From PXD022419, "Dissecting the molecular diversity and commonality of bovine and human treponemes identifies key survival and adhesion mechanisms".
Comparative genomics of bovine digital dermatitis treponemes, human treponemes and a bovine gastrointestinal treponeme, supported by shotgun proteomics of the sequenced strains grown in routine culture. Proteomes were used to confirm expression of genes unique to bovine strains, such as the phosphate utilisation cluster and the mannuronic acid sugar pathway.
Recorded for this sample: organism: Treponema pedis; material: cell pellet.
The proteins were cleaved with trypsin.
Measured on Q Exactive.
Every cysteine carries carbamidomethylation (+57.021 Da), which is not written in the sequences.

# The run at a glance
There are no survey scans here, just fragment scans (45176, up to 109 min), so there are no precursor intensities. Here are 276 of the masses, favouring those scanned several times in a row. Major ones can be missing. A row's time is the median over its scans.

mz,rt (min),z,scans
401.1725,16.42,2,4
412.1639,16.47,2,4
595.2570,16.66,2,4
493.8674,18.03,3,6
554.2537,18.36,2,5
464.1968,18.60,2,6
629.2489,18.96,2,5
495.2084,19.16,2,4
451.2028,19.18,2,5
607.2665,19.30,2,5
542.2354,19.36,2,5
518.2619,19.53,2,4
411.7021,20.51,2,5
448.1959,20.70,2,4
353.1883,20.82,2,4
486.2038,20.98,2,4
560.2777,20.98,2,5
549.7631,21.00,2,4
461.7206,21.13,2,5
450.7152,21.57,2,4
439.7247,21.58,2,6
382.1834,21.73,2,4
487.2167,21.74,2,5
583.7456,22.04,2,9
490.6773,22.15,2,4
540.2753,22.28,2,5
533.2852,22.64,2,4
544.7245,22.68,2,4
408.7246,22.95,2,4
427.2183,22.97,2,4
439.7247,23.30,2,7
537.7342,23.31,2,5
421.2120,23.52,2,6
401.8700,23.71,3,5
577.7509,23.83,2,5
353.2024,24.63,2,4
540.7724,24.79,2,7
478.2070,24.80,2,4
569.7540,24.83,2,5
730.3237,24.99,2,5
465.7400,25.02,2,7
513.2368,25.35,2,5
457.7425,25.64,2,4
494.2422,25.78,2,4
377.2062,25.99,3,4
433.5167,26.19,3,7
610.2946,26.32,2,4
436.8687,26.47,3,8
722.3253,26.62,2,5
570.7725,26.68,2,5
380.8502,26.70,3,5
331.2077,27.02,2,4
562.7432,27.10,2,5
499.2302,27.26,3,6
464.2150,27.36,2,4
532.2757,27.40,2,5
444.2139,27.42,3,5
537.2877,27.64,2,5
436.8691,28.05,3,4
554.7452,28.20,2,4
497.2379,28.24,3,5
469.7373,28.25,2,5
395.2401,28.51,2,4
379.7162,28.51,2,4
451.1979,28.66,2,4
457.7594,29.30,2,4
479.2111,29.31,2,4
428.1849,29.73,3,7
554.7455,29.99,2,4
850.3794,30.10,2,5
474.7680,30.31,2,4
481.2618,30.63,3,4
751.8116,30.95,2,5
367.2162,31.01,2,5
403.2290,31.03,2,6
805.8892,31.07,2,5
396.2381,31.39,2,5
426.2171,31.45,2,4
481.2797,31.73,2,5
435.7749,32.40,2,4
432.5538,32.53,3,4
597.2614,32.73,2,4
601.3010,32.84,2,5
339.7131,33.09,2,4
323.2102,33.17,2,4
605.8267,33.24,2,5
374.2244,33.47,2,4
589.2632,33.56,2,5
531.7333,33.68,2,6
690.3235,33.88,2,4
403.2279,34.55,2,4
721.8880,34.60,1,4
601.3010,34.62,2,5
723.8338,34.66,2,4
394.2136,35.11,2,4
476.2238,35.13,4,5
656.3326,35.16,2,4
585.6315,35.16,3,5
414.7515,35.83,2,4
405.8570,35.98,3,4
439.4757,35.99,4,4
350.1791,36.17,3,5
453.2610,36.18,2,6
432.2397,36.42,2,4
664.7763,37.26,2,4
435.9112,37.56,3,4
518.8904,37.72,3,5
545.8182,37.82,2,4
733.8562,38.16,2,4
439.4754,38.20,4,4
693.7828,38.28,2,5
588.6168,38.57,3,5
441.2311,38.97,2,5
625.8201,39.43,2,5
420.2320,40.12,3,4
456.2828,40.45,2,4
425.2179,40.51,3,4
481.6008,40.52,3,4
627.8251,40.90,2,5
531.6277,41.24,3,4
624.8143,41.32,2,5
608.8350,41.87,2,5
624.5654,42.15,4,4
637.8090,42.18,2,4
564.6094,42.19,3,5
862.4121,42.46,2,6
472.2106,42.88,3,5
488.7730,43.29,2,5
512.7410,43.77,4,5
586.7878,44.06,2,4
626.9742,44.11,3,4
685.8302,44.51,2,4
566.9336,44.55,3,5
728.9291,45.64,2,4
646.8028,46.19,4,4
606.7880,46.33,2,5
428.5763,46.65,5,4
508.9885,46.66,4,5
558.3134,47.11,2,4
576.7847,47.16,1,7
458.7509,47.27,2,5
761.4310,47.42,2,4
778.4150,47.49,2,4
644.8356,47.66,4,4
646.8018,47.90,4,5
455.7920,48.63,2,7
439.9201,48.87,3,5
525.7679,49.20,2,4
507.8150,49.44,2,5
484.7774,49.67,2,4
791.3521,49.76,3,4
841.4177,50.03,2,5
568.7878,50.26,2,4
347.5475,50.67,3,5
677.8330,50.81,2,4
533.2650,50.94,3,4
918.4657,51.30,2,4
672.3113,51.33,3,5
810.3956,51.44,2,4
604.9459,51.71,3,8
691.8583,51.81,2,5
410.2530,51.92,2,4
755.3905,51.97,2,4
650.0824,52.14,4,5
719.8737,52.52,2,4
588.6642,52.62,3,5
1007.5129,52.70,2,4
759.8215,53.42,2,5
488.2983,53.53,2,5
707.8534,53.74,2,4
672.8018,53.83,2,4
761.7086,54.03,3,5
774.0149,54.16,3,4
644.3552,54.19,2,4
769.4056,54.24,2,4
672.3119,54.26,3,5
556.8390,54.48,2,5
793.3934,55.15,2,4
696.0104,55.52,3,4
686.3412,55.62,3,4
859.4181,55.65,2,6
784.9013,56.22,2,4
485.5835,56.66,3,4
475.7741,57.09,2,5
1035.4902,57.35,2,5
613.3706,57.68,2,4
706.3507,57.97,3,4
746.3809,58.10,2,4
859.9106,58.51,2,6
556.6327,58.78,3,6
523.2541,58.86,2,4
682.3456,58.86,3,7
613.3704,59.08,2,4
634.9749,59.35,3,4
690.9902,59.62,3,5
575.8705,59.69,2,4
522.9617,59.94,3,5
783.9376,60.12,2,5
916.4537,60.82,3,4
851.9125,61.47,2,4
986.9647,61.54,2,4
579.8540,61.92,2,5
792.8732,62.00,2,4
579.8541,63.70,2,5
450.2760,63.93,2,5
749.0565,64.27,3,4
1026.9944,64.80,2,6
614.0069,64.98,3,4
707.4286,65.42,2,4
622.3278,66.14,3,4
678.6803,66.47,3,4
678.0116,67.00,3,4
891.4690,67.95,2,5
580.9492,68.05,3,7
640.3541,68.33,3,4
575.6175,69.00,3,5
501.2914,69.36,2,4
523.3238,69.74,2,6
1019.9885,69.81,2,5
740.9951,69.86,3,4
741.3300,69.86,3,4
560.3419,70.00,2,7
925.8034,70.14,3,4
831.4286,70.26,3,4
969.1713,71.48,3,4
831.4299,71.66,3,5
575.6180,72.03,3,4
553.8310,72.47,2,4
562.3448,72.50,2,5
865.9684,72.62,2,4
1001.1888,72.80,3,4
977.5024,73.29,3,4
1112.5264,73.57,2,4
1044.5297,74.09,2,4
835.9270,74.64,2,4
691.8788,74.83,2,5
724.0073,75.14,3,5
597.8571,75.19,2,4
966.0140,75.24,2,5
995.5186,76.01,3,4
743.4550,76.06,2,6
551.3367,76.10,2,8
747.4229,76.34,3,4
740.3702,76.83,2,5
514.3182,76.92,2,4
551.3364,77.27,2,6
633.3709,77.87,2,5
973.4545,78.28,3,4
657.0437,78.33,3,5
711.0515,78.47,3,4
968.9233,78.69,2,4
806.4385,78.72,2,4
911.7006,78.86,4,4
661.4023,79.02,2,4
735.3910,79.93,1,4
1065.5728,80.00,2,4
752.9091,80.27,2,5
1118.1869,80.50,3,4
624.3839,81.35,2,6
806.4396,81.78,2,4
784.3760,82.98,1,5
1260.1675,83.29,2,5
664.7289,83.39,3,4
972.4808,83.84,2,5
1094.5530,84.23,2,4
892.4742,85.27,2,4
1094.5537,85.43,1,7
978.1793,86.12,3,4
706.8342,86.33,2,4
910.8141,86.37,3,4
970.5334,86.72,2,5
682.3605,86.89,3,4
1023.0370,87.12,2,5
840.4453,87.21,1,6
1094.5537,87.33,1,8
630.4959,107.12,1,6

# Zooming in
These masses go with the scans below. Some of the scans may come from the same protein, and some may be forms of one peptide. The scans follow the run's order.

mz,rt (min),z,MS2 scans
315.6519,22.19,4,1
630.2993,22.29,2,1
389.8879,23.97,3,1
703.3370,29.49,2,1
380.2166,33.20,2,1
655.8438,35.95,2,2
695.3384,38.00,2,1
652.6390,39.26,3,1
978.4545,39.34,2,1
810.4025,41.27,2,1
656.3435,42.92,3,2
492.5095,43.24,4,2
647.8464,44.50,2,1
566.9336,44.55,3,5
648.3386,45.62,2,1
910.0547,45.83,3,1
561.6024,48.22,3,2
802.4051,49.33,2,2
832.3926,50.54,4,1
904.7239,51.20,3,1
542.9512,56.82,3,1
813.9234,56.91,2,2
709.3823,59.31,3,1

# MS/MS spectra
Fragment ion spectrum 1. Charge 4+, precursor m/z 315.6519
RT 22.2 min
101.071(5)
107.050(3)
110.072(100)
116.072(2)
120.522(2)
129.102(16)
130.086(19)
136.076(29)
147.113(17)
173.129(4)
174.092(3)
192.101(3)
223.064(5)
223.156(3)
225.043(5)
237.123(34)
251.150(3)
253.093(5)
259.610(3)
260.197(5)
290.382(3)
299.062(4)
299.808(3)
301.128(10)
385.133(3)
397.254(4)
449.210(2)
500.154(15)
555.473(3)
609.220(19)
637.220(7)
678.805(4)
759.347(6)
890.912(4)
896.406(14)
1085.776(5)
Peak assignments:
110.072,immonium H
129.102,y1-H2O+
130.086,y1-NH3+
136.076,immonium Y
147.113,y1+
173.129,a2+
223.156,internal HL-CO
251.150,internal HL
253.093,internal HD
260.197,y2+
301.128,internal YH
397.254,y3+
500.154,internal HDSC
759.347,y6+
896.406,y7+
Likeliest peptide: VTYHDSCHLK
Probability: 99%
From: (Fe-S)-binding protein (TPE_1245, S5ZU81, Treponema pedis)

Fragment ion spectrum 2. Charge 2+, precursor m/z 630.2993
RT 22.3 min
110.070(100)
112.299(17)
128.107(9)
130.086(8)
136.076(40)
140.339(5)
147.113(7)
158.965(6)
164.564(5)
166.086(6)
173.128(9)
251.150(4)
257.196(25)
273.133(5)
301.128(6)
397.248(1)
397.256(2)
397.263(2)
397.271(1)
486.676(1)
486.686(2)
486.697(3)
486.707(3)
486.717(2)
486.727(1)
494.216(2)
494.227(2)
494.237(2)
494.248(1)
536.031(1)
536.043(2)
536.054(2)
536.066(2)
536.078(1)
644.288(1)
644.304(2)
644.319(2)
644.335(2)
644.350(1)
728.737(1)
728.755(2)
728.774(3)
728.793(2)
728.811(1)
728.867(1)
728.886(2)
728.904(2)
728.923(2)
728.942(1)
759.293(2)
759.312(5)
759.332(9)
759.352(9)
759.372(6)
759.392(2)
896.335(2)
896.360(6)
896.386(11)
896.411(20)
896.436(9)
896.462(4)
Same neutral mass as scan 1, in a different charge state and at about the same time. The peaks in common include scan 1's y1+, y3+, y6+ and y7+.
Peak assignments:
110.070,immonium H
130.086,y1-NH3+
136.076,immonium Y
147.113,y1+
173.128,a2+
251.150,internal HL
273.133,internal YH-CO
301.128,internal YH
397.256,y3+
644.319,y5+
759.352,y6+
896.411,y7+
Likeliest peptide: VTYHDSCHLK
Probability: 90%
From: (Fe-S)-binding protein (TPE_1245, S5ZU81, Treponema pedis)

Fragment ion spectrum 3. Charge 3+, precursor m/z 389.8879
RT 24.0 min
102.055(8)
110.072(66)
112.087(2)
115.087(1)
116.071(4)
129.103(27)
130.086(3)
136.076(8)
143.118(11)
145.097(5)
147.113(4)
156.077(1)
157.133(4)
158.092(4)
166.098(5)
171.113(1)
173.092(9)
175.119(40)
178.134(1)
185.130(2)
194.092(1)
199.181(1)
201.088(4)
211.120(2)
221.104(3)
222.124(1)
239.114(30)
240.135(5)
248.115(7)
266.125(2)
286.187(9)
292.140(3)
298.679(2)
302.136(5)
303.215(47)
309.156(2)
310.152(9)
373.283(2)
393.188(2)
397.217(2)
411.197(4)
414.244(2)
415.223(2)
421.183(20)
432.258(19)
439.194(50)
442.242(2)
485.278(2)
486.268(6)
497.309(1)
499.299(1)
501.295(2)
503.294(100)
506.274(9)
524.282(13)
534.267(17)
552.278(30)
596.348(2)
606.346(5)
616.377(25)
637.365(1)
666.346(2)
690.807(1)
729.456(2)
Peak assignments:
102.055,immonium E
110.072,immonium H
112.087,immonium R-NH3
145.097,internal TA-CO
157.133,internal IA-CO
158.092,y1-NH3+
173.092,internal TA
175.119,y1+
185.130,internal IA
201.088,internal AE
211.120,a2+
221.104,b2-H2O+
239.114,b2+
286.187,y2-NH3+
292.140,b3-H2O+
302.136,internal TAE
303.215,y2+
310.152,b3+
411.197,a4+
414.244,y3-H2O+
415.223,internal TAEL
421.183,b4-H2O+
432.258,y3+
439.194,b4+
486.268,y4-NH3+
503.294,y4+
524.282,a5+
534.267,b5-H2O+
552.278,b5+
616.377,y5+
729.456,y6+
Likeliest peptide: HTAELIAEKR
Probability: 99%
From: (Fe-S)-binding protein (TPE_1245, S5ZU81, Treponema pedis)

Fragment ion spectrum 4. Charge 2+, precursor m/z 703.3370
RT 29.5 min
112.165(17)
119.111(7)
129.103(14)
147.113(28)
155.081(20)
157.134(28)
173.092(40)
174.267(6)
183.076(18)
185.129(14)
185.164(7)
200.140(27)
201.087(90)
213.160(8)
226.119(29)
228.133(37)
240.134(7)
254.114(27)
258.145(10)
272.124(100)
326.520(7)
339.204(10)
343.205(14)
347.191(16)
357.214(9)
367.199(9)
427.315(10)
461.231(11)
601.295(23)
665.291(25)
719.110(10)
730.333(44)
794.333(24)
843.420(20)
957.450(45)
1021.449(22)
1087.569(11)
Peak assignments:
129.103,y1-H2O+
147.113,y1+
157.134,internal AI-CO
173.092,a2+
183.076,b2-H2O+
185.129,internal AI
200.140,internal IN-CO
201.087,b2+
228.133,internal IN
254.114,b3-H2O+
258.145,y2-H2O+
272.124,b3+
347.191,y3+
367.199,b4-H2O+
461.231,y4+
601.295,y6-CH4SO+
665.291,y6+
730.333,y7-CH4SO+
794.333,y7+
843.420,y8-CH4SO+
1021.449,y9+
Likeliest peptide: EAAINIEGM[Oxidation]NAEK
Probability: 99%
From: (Fe-S)-binding protein (TPE_1245, S5ZU81, Treponema pedis)

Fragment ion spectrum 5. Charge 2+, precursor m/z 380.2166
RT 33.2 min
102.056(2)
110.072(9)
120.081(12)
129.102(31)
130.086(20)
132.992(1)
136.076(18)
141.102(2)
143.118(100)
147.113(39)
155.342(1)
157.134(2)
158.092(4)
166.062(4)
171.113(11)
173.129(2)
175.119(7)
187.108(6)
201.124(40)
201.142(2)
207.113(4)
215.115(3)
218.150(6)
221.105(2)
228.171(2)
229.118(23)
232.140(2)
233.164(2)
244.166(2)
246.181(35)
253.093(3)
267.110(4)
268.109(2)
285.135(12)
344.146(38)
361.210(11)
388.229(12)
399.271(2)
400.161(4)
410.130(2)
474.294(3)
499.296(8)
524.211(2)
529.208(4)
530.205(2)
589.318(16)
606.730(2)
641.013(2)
Peak assignments:
129.102,y1-H2O+
130.086,y1-NH3+
143.118,a2+
147.113,y1+
171.113,b2+
201.124,internal LD-CO
228.171,y2-H2O+
229.118,internal LD
246.181,y2+
344.146,internal DID
361.210,y3+
474.294,y4+
589.318,y5+
Likeliest peptide: GLDIDVK
Probability: 95%
From: (Fe-S)-binding protein (TPE_1245, S5ZU81, Treponema pedis)

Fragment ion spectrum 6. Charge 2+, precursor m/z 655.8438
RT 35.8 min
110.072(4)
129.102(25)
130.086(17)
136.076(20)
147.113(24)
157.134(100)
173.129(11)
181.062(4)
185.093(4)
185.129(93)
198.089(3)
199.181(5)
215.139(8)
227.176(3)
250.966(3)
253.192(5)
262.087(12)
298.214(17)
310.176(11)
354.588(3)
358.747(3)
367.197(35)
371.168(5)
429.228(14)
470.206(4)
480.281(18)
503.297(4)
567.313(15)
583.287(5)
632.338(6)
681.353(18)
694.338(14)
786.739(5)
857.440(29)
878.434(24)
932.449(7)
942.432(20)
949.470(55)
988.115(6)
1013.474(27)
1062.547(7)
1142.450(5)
Peak assignments:
129.102,y1-H2O+
130.086,y1-NH3+
136.076,immonium Y
147.113,y1+
157.134,a2+
185.129,b2+
199.181,internal LI-CO
227.176,internal LI
262.087,internal NM[Oxidation]
298.214,b3+
310.176,y2+
367.197,y3+
480.281,y4+
567.313,y5+
681.353,y6+
878.434,y8-CH4SO+
942.432,y8+
949.470,y9-CH4SO+
1013.474,y9+
Likeliest peptide: ALIANM[Oxidation]NSIGYK
Probability: 99%
From: (Fe-S)-binding protein (TPE_1245, S5ZU81, Treponema pedis)

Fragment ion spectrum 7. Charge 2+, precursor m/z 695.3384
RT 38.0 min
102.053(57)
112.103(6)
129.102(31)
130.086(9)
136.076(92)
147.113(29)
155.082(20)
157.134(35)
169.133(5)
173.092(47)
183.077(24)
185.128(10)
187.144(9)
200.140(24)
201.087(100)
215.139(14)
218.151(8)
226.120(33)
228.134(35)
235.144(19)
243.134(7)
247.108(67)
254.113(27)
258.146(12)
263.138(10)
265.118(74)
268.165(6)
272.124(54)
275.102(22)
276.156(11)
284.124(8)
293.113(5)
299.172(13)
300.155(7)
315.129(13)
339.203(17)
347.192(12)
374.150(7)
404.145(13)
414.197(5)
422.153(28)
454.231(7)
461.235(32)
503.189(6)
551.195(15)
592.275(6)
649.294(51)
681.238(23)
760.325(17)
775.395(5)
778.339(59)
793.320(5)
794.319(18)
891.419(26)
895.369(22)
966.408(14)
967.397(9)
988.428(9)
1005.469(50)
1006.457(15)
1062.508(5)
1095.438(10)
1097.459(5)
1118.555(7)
Against scan 4, the neutral mass is about 16.00 Da lighter. Shared peaks include that scan's b2+, b3+, y1+, y3+ and y4+. Shifted by that mass: scan 4's y6+ to 649.294, y7+ to 778.339, y9+ to 1005.469.
Peak assignments:
102.053,a1+
129.102,y1-H2O+
130.086,y1-NH3+
147.113,y1+
157.134,internal AI-CO
173.092,a2+
183.077,b2-H2O+
185.128,internal AI
200.140,internal IN-CO
201.087,b2+
215.139,internal IE-CO
228.134,internal IN
243.134,internal IE
254.113,b3-H2O+
258.146,y2-H2O+
272.124,b3+
276.156,y2+
299.172,internal AIN
300.155,internal IEG
315.129,internal NAE
347.192,y3+
374.150,internal GMNA
414.197,internal NIEG
461.235,y4+
592.275,y5+
649.294,y6+
760.325,y7-H2O+
778.339,y7+
891.419,y8+
1005.469,y9+
1118.555,y10+
Likeliest peptide: EAAINIEGMNAEK
Probability: 99%
From: (Fe-S)-binding protein (TPE_1245, S5ZU81, Treponema pedis)

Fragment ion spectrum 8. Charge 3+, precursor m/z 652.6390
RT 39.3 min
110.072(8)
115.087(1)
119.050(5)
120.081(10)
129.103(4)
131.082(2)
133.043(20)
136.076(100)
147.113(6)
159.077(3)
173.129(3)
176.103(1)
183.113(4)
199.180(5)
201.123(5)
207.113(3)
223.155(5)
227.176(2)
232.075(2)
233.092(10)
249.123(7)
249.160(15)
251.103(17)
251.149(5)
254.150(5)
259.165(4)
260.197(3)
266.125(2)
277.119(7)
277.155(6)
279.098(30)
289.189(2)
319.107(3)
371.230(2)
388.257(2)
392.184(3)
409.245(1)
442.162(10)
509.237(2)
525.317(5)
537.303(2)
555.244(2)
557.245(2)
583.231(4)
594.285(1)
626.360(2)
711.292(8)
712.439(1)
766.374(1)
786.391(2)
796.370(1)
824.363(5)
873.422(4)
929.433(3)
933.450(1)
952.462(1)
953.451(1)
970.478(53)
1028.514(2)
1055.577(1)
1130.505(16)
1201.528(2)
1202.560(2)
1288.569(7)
Peak assignments:
110.072,immonium H
129.103,y1-H2O+
131.082,internal SA-CO
133.043,immonium C(cam)
136.076,immonium Y
147.113,y1+
159.077,internal SA
173.129,internal IS-CO
183.113,internal IS-H2O
199.180,internal II-CO
201.123,internal IS
227.176,internal II
232.075,internal AC
249.160,internal YI-CO
251.103,a2+
260.197,y2+
266.125,internal HQ
277.155,internal YI
279.098,b2+
319.107,internal SAC
371.230,y3-NH3+
388.257,y3+
392.184,internal DYI
442.162,b3+
525.317,y4+
555.244,b4+
557.245,y9-NH3++
583.231,internal PSCTH
626.360,y5+
711.292,internal PSCTHQ
786.391,y6+
873.422,y7+
952.462,y8-H2O+
953.451,y8-NH3+
970.478,y8+
1130.505,y9+
1201.528,y10+
1288.569,y11+
Likeliest peptide: YDYIISACPSCTHQLK
Probability: 99%
From: (Fe-S)-binding protein (TPE_1245, S5ZU81, Treponema pedis)

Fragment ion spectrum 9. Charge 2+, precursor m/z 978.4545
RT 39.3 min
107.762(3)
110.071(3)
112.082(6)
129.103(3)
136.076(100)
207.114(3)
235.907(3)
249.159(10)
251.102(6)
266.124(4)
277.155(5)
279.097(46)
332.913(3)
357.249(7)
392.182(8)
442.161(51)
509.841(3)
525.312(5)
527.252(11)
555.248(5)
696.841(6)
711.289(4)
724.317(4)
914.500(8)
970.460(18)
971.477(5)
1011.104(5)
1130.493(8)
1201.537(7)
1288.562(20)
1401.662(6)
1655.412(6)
Same neutral mass as scan 8, at another charge and at about the same time. Shared peaks include that scan's b2+, b3+, b4+, y4+, y8+, y9+, y10+ and y11+.
Peak assignments:
110.071,immonium H
129.103,y1-H2O+
136.076,immonium Y
249.159,internal YI-CO
251.102,a2+
266.124,internal HQ
277.155,internal YI
279.097,b2+
392.182,internal DYI
442.161,b3+
525.312,y4+
527.252,a4+
555.248,b4+
711.289,internal PSCTHQ
970.460,y8+
1130.493,y9+
1201.537,y10+
1288.562,y11+
1401.662,y12+
Likeliest peptide: YDYIISACPSCTHQLK
Probability: 99%
From: (Fe-S)-binding protein (TPE_1245, S5ZU81, Treponema pedis)

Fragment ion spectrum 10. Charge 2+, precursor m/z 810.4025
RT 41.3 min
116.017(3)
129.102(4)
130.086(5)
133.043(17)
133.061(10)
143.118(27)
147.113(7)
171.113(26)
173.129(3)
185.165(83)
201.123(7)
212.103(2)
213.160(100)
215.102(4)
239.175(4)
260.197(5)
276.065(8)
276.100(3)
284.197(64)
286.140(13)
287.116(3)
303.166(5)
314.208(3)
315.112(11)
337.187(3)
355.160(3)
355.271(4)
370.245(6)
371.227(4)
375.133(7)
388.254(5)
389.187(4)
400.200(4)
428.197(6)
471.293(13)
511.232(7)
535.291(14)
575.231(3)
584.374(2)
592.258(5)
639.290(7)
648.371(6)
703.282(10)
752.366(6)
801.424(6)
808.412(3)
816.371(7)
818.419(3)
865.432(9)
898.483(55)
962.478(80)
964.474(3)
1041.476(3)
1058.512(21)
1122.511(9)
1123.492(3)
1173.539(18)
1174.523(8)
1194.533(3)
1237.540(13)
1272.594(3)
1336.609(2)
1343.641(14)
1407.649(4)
Peak assignments:
129.102,y1-H2O+
130.086,y1-NH3+
133.043,immonium C(cam)
143.118,internal VA-CO
147.113,y1+
171.113,internal VA
185.165,a2+
213.160,b2+
215.102,internal VD
260.197,y2+
276.065,internal DC
276.100,internal M[Oxidation]Q
284.197,b3+
286.140,internal AVD
315.112,internal CPG
370.245,y3-H2O+
371.227,y3-NH3+
375.133,internal VDC
388.254,y3+
389.187,internal IM[Oxidation]Q
428.197,internal PGCI
471.293,y4-CH4SO+
535.291,y4+
575.231,internal PGCIM[Oxidation]
584.374,y5-CH4SO+
648.371,y5+
808.412,y6+
865.432,y7+
898.483,y8-CH4SO+
962.478,y8+
1058.512,y9-CH4SO+
1122.511,y9+
1173.539,y10-CH4SO+
1237.540,y10+
1336.609,y11+
1343.641,y12-CH4SO+
1407.649,y12+
Likeliest peptide: IVAVDCPGCIM[Oxidation]QIK
Probability: 99%
From: (Fe-S)-binding protein (TPE_1245, S5ZU81, Treponema pedis)

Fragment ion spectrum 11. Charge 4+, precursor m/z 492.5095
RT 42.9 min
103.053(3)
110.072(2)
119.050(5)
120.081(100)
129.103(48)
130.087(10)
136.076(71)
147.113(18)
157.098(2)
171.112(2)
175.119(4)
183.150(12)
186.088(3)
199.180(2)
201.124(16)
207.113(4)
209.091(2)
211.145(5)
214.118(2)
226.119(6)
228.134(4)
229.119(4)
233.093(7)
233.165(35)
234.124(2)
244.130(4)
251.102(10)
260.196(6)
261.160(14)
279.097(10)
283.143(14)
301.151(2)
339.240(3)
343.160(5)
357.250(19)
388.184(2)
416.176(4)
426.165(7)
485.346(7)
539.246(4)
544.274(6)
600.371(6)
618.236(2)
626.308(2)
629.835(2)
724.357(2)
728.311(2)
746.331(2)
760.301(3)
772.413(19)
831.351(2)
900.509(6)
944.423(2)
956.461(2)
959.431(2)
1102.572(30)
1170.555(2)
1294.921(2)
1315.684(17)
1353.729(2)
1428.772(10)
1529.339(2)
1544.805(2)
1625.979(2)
Peak assignments:
120.081,immonium F
129.103,y1-H2O+
130.087,y1-NH3+
136.076,immonium Y
147.113,y1+
157.098,internal GV
171.112,internal LG
183.150,internal PI-CO
201.124,internal DL-CO
211.145,internal PI
214.118,internal GGV
228.134,internal LGG
229.119,internal DL
233.165,a2+
244.130,internal DK
251.102,internal YD-CO
260.196,y2+
261.160,b2+
279.097,internal YD
301.151,internal DKG
339.240,y3-H2O+
343.160,internal DLGG
357.250,y3+
388.184,internal SDKG
416.176,internal DKGD
426.165,internal FYD
485.346,y4+
539.246,b4+
600.371,y5+
629.835,y12++
772.413,y7+
900.509,y8+
1102.572,y10+
1315.684,y13+
1428.772,y14+
Likeliest peptide: LFYDLGGVSDKGDDKPIK
Probability: 99%
From: (Fe-S)-binding protein (TPE_1245, S5ZU81, Treponema pedis)

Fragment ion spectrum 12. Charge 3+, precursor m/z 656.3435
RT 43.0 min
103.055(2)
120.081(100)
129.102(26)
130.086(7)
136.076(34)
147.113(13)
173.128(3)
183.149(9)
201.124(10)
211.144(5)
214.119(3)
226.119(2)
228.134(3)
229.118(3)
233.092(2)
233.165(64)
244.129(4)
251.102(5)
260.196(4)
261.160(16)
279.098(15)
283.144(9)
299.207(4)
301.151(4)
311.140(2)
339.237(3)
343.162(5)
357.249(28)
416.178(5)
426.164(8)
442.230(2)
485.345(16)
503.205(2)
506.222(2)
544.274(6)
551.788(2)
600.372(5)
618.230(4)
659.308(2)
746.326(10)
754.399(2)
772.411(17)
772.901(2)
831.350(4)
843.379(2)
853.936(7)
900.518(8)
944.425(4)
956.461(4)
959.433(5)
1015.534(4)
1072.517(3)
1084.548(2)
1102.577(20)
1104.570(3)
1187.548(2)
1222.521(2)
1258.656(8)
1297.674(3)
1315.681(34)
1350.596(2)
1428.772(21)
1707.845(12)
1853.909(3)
Same neutral mass as scan 11, at another charge and at about the same time. The peaks in common include that scan's y3+, y4+, y5+, y7+, y8+, y10+, y13+ and y14+.
Peak assignments:
120.081,immonium F
129.102,y1-H2O+
130.086,y1-NH3+
136.076,immonium Y
147.113,y1+
183.149,internal PI-CO
201.124,internal DL-CO
211.144,internal PI
214.119,internal GGV
228.134,internal LGG
229.118,internal DL
233.165,a2+
244.129,internal DK
251.102,internal YD-CO
260.196,y2+
261.160,b2+
279.098,internal YD
283.144,internal FY-CO
301.151,internal DKG
311.140,internal FY
339.237,y3-H2O+
343.162,internal DLGG
357.249,y3+
416.178,internal DKGD
426.164,internal FYD
485.345,y4+
551.788,y10++
600.372,y5+
754.399,y7-H2O+
772.411,y7+
853.936,y16++
900.518,y8+
1015.534,y9+
1084.548,y10-H2O+
1102.577,y10+
1258.656,y12+
1297.674,y13-H2O+
1315.681,y13+
1428.772,y14+
1707.845,b16+
1853.909,y17+
Likeliest peptide: LFYDLGGVSDKGDDKPIK
Probability: 99%
From: (Fe-S)-binding protein (TPE_1245, S5ZU81, Treponema pedis)

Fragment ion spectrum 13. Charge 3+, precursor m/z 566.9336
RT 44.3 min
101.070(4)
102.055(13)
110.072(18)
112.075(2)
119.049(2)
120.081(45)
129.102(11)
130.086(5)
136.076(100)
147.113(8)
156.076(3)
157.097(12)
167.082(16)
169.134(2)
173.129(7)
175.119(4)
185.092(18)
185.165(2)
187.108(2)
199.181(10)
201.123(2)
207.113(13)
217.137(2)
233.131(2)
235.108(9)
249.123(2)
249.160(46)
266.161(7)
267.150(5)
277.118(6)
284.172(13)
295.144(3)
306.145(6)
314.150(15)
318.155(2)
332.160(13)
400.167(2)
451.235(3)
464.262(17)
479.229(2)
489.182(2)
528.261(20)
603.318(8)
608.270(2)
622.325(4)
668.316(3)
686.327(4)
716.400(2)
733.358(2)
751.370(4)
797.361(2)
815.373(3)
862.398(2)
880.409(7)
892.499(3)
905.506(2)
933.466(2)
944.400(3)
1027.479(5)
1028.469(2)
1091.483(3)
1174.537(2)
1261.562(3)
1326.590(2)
Peak assignments:
102.055,immonium E
110.072,immonium H
120.081,immonium F
129.102,y1-H2O+
130.086,y1-NH3+
136.076,immonium Y
147.113,y1+
157.097,internal PS-CO
167.082,internal PS-H2O
185.092,internal PS
207.113,internal SF-CO
235.108,internal SF
249.123,internal FE-CO
249.160,a2+
266.161,y2-H2O+
267.150,internal FF-CO
277.118,internal FE
284.172,y2+
295.144,internal FF
314.150,internal PSF-H2O
332.160,internal PSF
464.262,y4-CH4SO+
479.229,internal PSFF
528.261,y4+
608.270,internal PSFFE
668.316,y6-H2O+
686.327,y6+
751.370,y7-CH4SO+
797.361,y7-H2O+
815.373,y7+
1027.479,y9-CH4SO+
1091.483,y9+
Likeliest peptide: LYPSFFEEGTPM[Oxidation]HK
Probability: 99%
From: (Fe-S)-binding protein (TPE_1245, S5ZU81, Treponema pedis)

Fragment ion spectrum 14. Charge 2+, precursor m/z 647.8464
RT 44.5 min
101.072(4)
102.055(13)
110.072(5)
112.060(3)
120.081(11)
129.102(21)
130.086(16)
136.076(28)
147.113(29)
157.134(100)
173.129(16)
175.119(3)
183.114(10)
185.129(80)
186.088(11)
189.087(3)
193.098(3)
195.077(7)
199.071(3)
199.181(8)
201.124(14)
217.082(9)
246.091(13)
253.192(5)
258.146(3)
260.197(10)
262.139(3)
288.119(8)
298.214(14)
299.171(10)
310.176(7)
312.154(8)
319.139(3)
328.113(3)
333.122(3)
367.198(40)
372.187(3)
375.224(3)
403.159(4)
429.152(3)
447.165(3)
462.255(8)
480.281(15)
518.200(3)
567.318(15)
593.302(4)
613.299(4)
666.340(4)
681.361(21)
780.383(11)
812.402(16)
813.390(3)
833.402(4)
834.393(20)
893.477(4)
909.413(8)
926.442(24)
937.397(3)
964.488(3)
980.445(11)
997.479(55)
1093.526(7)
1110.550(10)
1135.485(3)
Against scan 6, this peptide measures about 15.99 Da lighter. The peaks in common include scan 6's b2+, b3+, y1+, y2+, y3+, y4+, y5+ and y6+. Shifted by that mass: scan 6's y8+ to 926.442, y9+ to 997.479.
Peak assignments:
129.102,y1-H2O+
130.086,y1-NH3+
136.076,immonium Y
147.113,y1+
157.134,a2+
173.129,internal SI-CO
183.114,internal SI-H2O
185.129,b2+
186.088,internal AN
201.124,internal SI
246.091,internal NM
258.146,internal SIG
298.214,b3+
299.171,internal IAN
310.176,y2+
333.122,internal MNS
367.198,y3+
372.187,internal NSIG
447.165,internal NMNS
480.281,y4+
567.318,y5+
681.361,y6+
812.402,y7+
909.413,y8-NH3+
926.442,y8+
980.445,y9-NH3+
997.479,y9+
1093.526,y10-NH3+
1110.550,y10+
Likeliest peptide: ALIANMNSIGYK
Probability: 99%
From: (Fe-S)-binding protein (TPE_1245, S5ZU81, Treponema pedis)

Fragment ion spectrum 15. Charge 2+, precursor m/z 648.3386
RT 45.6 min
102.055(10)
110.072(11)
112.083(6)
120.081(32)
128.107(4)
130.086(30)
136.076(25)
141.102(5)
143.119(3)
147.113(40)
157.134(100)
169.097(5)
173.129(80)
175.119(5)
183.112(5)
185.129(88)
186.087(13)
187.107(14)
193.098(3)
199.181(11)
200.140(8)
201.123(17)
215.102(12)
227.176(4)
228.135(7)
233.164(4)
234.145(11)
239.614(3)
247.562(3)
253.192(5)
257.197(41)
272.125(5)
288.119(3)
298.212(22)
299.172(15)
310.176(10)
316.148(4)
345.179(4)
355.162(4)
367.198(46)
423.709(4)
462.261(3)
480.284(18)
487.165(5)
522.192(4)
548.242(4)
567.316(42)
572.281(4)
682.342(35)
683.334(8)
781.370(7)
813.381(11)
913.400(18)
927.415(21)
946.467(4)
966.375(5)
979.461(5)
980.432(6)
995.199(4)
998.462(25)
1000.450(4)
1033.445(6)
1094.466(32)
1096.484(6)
Against scan 14, this peptide measures about 0.98 Da heavier. Shared peaks include scan 14's b2+, b3+, y1+, y2+, y3+, y4+ and y5+. Shifted by that mass: scan 14's y6+ to 682.342, y7+ to 813.381, y9+ to 998.462.
Peak assignments:
130.086,y1-NH3+
136.076,immonium Y
147.113,y1+
157.134,a2+
173.129,internal SI-CO
183.112,internal SI-H2O
185.129,b2+
186.087,internal AN
199.181,internal LI-CO
201.123,internal SI
227.176,internal LI
298.212,b3+
299.172,internal IAN
310.176,y2+
316.148,internal N[Deamidated]SI
367.198,y3+
480.284,y4+
567.316,y5+
682.342,y6+
813.381,y7+
998.462,y9+
Likeliest peptide: ALIANMN[Deamidated]SIGYK
Probability: 99%
From: (Fe-S)-binding protein (TPE_1245, S5ZU81, Treponema pedis)

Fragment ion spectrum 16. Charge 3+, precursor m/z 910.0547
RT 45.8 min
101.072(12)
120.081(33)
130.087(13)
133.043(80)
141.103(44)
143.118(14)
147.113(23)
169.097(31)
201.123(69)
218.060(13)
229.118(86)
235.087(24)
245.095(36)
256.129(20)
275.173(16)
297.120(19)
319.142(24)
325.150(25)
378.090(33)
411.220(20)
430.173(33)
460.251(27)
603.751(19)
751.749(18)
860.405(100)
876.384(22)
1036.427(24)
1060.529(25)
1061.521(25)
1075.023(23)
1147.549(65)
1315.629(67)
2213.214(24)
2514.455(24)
Peak assignments:
101.072,immonium Q
120.081,immonium F
130.087,y1-NH3+
133.043,immonium C(cam)
141.103,internal PA-CO
147.113,y1+
169.097,internal PA
201.123,a2+
218.060,internal CG
229.118,b2+
245.095,internal PM[Oxidation]
256.129,internal PAS
275.173,y2+
378.090,internal CCG
430.173,internal PM[Oxidation]GQ
460.251,y4+
860.405,y8+
876.384,b8+
1036.427,b9+
1060.529,y10+
1147.549,y11+
1315.629,y13+
Likeliest peptide: VEFPM[Oxidation]GQACCGCPASSLGDVENAQK
Probability: 90%
From: (Fe-S)-binding protein (TPE_1245, S5ZU81, Treponema pedis)

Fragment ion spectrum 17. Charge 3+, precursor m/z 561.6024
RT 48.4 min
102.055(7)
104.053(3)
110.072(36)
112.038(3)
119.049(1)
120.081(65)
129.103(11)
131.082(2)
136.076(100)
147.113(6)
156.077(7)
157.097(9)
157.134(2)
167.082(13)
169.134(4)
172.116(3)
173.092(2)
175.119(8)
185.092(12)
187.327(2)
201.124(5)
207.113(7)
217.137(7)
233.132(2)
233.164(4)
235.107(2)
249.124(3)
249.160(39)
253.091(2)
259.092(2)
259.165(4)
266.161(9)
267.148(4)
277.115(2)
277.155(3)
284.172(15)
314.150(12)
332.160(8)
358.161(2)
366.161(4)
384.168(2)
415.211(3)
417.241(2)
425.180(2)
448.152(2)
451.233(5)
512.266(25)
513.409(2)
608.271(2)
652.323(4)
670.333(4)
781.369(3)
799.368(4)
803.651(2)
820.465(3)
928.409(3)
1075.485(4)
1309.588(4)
Compared with scan 13, this peptide measures about 15.99 Da lighter. The peaks in common include that scan's y1+ and y2+. Moved by the same mass: scan 13's y4+ to 512.266, y6+ to 670.333, y7+ to 799.368, y9+ to 1075.485.
Peak assignments:
102.055,immonium E
104.053,immonium M
110.072,immonium H
120.081,immonium F
129.103,y1-H2O+
136.076,immonium Y
147.113,y1+
157.097,internal PS-CO
167.082,internal PS-H2O
185.092,internal PS
207.113,internal SF-CO
235.107,internal SF
249.160,a2+
259.092,internal EE
266.161,y2-H2O+
267.148,y2-NH3+
277.155,b2+
284.172,y2+
314.150,internal PSF-H2O
332.160,internal PSF
366.161,internal PMH
415.211,y3+
512.266,y4+
608.271,internal PSFFE
652.323,y6-H2O+
670.333,y6+
781.369,y7-H2O+
799.368,y7+
928.409,y8+
1075.485,y9+
1309.588,y11+
Likeliest peptide: LYPSFFEEGTPMHK
Probability: 99%
From: (Fe-S)-binding protein (TPE_1245, S5ZU81, Treponema pedis)

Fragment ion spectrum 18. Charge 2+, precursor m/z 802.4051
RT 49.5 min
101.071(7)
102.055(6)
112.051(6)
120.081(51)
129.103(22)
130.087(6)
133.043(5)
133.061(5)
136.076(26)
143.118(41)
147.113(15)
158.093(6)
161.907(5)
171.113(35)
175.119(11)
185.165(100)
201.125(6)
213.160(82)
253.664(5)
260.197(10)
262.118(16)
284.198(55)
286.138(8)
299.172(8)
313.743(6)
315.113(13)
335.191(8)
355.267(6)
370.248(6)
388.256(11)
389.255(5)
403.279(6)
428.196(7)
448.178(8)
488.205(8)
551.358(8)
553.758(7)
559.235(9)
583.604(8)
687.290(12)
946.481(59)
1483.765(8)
Relative to scan 10, the neutral mass is about 15.99 Da lighter. Recurring here: that scan's b2+, b3+, y1+, y2+ and y3+. Shifted by that mass: scan 10's y8+ to 946.481.
Peak assignments:
101.071,immonium Q
129.103,y1-H2O+
130.087,y1-NH3+
133.043,immonium C(cam)
143.118,internal VA-CO
147.113,y1+
171.113,internal VA
185.165,a2+
213.160,b2+
260.197,y2+
284.198,b3+
286.138,internal AVD
315.113,internal CPG
370.248,y3-H2O+
388.256,y3+
428.196,internal PGCI
553.758,y9++
559.235,internal PGCIM
946.481,y8+
Likeliest peptide: IVAVDCPGCIMQIK
Probability: 99%
From: (Fe-S)-binding protein (TPE_1245, S5ZU81, Treponema pedis)

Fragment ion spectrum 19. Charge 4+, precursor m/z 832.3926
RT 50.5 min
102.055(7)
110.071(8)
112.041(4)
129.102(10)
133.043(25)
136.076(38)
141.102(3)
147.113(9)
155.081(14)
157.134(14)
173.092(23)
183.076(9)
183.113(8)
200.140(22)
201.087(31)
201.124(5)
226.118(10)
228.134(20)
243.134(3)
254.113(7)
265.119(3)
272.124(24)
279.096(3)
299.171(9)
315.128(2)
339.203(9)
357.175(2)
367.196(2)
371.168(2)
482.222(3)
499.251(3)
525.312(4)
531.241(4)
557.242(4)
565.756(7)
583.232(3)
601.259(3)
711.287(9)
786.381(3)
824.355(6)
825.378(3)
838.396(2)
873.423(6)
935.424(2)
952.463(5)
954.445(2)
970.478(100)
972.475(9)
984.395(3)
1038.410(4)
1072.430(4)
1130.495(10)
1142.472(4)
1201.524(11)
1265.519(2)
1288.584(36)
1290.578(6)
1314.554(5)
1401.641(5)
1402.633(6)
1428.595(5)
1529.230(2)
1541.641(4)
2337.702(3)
Relative to scan 8, this peptide measures about 1370.65 Da heavier. Shared peaks include that scan's y1+, y4+, y6+, y7+, y8+, y9+ and y11+.
Peak assignments:
102.055,a1+
110.071,immonium H
129.102,y1-H2O+
133.043,immonium C(cam)
136.076,immonium Y
147.113,y1+
173.092,a2+
183.076,b2-H2O+
183.113,internal IS-H2O
200.140,internal IN-CO
201.087,b2+
201.124,internal IS
228.134,internal IN
243.134,internal IE
254.113,b3-H2O+
272.124,b3+
279.096,internal YD
299.171,internal AIN
315.128,internal NAE
357.175,internal NIE
367.196,b4-H2O+
482.222,b5-NH3+
499.251,b5+
525.312,y4+
557.242,y9-NH3++
565.756,y9++
583.232,internal PSCTH
711.287,internal PSCTHQ
786.381,y6+
825.378,b15++
873.423,y7+
952.463,y8-H2O+
954.445,b17-H2O++
970.478,y8+
1130.495,y9+
1288.584,y11+
1401.641,y12+
1402.633,y12+ 13C
Likeliest peptide: EAAINIEGMNAEKYDYIISACPSCTHQLK
Probability: 90%
From: (Fe-S)-binding protein (TPE_1245, S5ZU81, Treponema pedis)

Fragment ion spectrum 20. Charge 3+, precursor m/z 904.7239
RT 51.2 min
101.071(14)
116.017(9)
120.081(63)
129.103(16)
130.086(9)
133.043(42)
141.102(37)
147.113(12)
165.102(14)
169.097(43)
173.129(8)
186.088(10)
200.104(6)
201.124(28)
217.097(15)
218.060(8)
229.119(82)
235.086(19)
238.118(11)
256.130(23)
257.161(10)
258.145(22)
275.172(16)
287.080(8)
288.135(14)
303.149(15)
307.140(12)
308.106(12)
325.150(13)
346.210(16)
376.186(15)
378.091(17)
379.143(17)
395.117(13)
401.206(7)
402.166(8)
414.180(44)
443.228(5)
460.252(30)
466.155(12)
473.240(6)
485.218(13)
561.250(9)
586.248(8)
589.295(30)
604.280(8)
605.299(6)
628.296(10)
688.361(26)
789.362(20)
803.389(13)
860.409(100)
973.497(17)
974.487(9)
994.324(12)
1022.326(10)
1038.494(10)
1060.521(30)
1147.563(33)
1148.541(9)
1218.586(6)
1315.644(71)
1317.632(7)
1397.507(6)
Compared with scan 16, the neutral mass is about 15.99 Da lighter. Recurring here: that scan's b2+, y1+, y2+, y4+, y10+, y11+ and y13+.
Peak assignments:
101.071,immonium Q
120.081,immonium F
129.103,y1-H2O+
130.086,y1-NH3+
133.043,immonium C(cam)
141.102,internal PA-CO
147.113,y1+
169.097,internal PA
186.088,internal GQ
200.104,internal QA
201.124,a2+
218.060,internal CG
229.119,b2+
238.118,internal PAS-H2O
256.130,internal PAS
257.161,y2-H2O+
258.145,y2-NH3+
275.172,y2+
346.210,y3+
376.186,b3+
378.091,internal CCG
414.180,internal PMGQ
443.228,y4-NH3+
460.252,y4+
473.240,b4+
485.218,internal PMGQA
589.295,y5+
604.280,b5+
688.361,y6+
789.362,b7+
803.389,y7+
973.497,y9+
1060.521,y10+
1147.563,y11+
1218.586,y12+
1315.644,y13+
1397.507,b12+
Likeliest peptide: VEFPMGQACCGCPASSLGDVENAQK
Probability: 99%
From: (Fe-S)-binding protein (TPE_1245, S5ZU81, Treponema pedis)

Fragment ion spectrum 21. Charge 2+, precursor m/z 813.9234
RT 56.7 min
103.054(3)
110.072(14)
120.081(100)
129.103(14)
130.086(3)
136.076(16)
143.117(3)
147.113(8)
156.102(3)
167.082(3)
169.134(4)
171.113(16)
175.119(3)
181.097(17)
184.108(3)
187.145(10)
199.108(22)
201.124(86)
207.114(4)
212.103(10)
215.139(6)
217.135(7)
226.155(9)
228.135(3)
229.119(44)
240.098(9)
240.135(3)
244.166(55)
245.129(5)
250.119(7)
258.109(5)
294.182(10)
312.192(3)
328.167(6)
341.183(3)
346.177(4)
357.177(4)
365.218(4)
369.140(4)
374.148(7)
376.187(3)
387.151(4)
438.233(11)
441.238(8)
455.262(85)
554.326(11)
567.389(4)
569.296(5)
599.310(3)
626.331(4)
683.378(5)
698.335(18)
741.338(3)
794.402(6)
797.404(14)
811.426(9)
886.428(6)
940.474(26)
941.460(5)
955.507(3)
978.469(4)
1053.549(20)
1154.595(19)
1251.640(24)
Peak assignments:
120.081,immonium F
129.103,y1-H2O+
130.086,y1-NH3+
147.113,y1+
171.113,internal PT-CO
181.097,internal PT-H2O
184.108,internal PN-CO
187.145,internal TI-CO
199.108,internal PT
201.124,a2+
212.103,internal PN
215.139,internal TI
217.135,internal FP-CO
226.155,y2-H2O+
229.119,b2+
240.098,internal EQ-H2O
244.166,y2+
245.129,internal FP
258.109,internal EQ
294.182,internal PTI-H2O
312.192,internal PTI
328.167,internal FPT-H2O
341.183,y3-NH3+
346.177,internal FPT
357.177,internal QEV
369.140,internal EQE-H2O
376.187,b3+
387.151,internal EQE
438.233,y4-NH3+
441.238,internal PTIE
455.262,y4+
554.326,y5+
569.296,y10-NH3++
626.331,y11++
683.378,y6+
698.335,internal PTIEQE
794.402,y7-NH3+
811.426,y7+
940.474,y8+
1053.549,y9+
1154.595,y10+
1251.640,y11+
Likeliest peptide: DIFPTIEQEVPNPK
Probability: 99%
From: (Fe-S)-binding protein (TPE_1245, S5ZU81, Treponema pedis)

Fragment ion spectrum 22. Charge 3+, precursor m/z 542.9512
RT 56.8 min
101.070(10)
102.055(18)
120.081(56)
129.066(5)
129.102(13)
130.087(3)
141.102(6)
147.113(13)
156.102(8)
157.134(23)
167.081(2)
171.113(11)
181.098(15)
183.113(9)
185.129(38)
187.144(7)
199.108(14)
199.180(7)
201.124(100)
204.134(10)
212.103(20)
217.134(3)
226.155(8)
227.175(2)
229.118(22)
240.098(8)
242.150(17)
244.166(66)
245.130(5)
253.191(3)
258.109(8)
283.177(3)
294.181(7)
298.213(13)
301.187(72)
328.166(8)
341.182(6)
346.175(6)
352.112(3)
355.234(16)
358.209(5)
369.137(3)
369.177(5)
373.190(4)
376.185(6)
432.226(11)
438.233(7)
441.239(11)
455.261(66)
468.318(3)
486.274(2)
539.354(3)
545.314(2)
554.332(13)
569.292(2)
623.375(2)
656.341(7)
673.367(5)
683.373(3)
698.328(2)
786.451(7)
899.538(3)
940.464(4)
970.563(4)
The same neutral mass as scan 21, in a different charge state and at about the same time. Shared peaks include that scan's b2+, b3+, y1+, y2+, y4+, y5+ and y6+.
Peak assignments:
101.070,immonium Q
102.055,immonium E
120.081,immonium F
129.102,y1-H2O+
130.087,y1-NH3+
147.113,y1+
171.113,internal PT-CO
181.098,internal PT-H2O
199.108,internal PT
201.124,a2+
212.103,internal PN
217.134,internal FP-CO
226.155,y2-H2O+
229.118,b2+
240.098,internal EQ-H2O
244.166,y2+
245.130,internal FP
258.109,internal EQ
328.166,internal FPT-H2O
341.182,y3-NH3+
346.175,internal FPT
358.209,y3+
376.185,b3+
438.233,y4-NH3+
455.261,y4+
554.332,y5+
569.292,y10-NH3++
683.373,y6+
Likeliest peptide: DIFPTIEQEVPNPK
Probability: 99%
From: (Fe-S)-binding protein (TPE_1245, S5ZU81, Treponema pedis)
Likely co-fragmented peptide: IALLQLMPGK/2 at m/z 542.33, with b2+ 185.129, y2+ 204.134, b3+ 298.213, y3+ 301.187, y4+ 432.226, b5+ 539.354, y5+ 545.314, y6+ 673.367, y7+ 786.451, y8+ 899.538

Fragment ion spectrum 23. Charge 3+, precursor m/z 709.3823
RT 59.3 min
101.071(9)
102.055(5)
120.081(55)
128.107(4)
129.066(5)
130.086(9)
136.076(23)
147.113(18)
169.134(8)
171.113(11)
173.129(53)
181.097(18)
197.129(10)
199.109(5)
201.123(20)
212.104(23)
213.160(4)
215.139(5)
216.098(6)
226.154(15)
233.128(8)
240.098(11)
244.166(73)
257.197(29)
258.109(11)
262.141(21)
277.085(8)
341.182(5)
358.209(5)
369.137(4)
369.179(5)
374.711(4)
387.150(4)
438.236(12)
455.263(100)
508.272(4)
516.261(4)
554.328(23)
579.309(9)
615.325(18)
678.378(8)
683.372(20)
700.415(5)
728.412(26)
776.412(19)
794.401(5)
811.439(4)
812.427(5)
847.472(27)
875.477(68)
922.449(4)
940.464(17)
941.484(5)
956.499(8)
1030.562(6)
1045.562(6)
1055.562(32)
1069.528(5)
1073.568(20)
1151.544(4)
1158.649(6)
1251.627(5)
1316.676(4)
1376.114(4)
Compared with scan 21, the neutral mass is about 499.29 Da heavier. The peaks in common include scan 21's y1+, y2+, y4+, y5+, y6+, y7+ and y8+. Shifted by that mass: scan 21's b2+ to 728.412 (b6+ here), b3+ to 875.477 (b7+ here).
Peak assignments:
101.071,immonium Q
102.055,immonium E
120.081,immonium F
130.086,y1-NH3+
147.113,y1+
169.134,a2+
171.113,internal PT-CO
181.097,internal PT-H2O
197.129,b2+
199.109,internal PT
212.104,internal PN
215.139,internal TI
226.154,y2-H2O+
240.098,internal EQ-H2O
244.166,y2+
258.109,internal EQ
341.182,y3-NH3+
358.209,y3+
387.150,internal EQE
438.236,b7++
455.263,y4+
554.328,y5+
615.325,b5+
683.372,y6+
700.415,a6+
728.412,b6+
776.412,internal PFRDIF
794.401,y7-NH3+
811.439,y7+
875.477,b7+
922.449,y8-H2O+
940.464,y8+
956.499,y16-H2O++
1055.562,b9-H2O+
1073.568,b9+
Likeliest peptide: VPFRDIFPTIEQEVPNPK
Probability: 99%
From: (Fe-S)-binding protein (TPE_1245, S5ZU81, Treponema pedis)

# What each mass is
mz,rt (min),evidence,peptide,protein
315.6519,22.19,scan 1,VTYHDSCHLK,(Fe-S)-binding protein (S5ZU81)
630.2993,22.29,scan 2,VTYHDSCHLK,(Fe-S)-binding protein (S5ZU81)
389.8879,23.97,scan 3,HTAELIAEKR,(Fe-S)-binding protein (S5ZU81)
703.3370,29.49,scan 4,EAAINIEGM[Oxidation]NAEK,(Fe-S)-binding protein (S5ZU81)
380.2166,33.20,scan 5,GLDIDVK,(Fe-S)-binding protein (S5ZU81)
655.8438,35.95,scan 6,ALIANM[Oxidation]NSIGYK,(Fe-S)-binding protein (S5ZU81)
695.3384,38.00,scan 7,EAAINIEGMNAEK,(Fe-S)-binding protein (S5ZU81)
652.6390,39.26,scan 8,YDYIISACPSCTHQLK,(Fe-S)-binding protein (S5ZU81)
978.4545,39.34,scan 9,YDYIISACPSCTHQLK,(Fe-S)-binding protein (S5ZU81)
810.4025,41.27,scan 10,IVAVDCPGCIM[Oxidation]QIK,(Fe-S)-binding protein (S5ZU81)
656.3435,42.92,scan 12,LFYDLGGVSDKGDDKPIK,(Fe-S)-binding protein (S5ZU81)
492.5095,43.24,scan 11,LFYDLGGVSDKGDDKPIK,(Fe-S)-binding protein (S5ZU81)
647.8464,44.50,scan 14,ALIANMNSIGYK,(Fe-S)-binding protein (S5ZU81)
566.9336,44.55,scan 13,LYPSFFEEGTPM[Oxidation]HK,(Fe-S)-binding protein (S5ZU81)
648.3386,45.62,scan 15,ALIANMN[Deamidated]SIGYK,(Fe-S)-binding protein (S5ZU81)
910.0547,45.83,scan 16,VEFPM[Oxidation]GQACCGCPASSLGDVENAQK,(Fe-S)-binding protein (S5ZU81)
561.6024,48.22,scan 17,LYPSFFEEGTPMHK,(Fe-S)-binding protein (S5ZU81)
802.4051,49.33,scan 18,IVAVDCPGCIMQIK,(Fe-S)-binding protein (S5ZU81)
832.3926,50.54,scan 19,EAAINIEGMNAEKYDYIISACPSCTHQLK,(Fe-S)-binding protein (S5ZU81)
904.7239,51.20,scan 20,VEFPMGQACCGCPASSLGDVENAQK,(Fe-S)-binding protein (S5ZU81)
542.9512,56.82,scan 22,DIFPTIEQEVPNPK,(Fe-S)-binding protein (S5ZU81)
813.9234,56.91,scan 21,DIFPTIEQEVPNPK,(Fe-S)-binding protein (S5ZU81)
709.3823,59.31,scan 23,VPFRDIFPTIEQEVPNPK,(Fe-S)-binding protein (S5ZU81)

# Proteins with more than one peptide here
- Scans 1, 2, 3, 4, 5, 6, 7, 8, 9, 10, 11, 12, 13, 14, 15, 16, 17, 18, 19, 20, 21, 22 and 23: 13 peptides of (Fe-S)-binding protein (TPE_1245, S5ZU81, Treponema pedis). These scans cover residues 457-474, 495-574, 589-616, 679-692 and 699-715 of its 718 residues.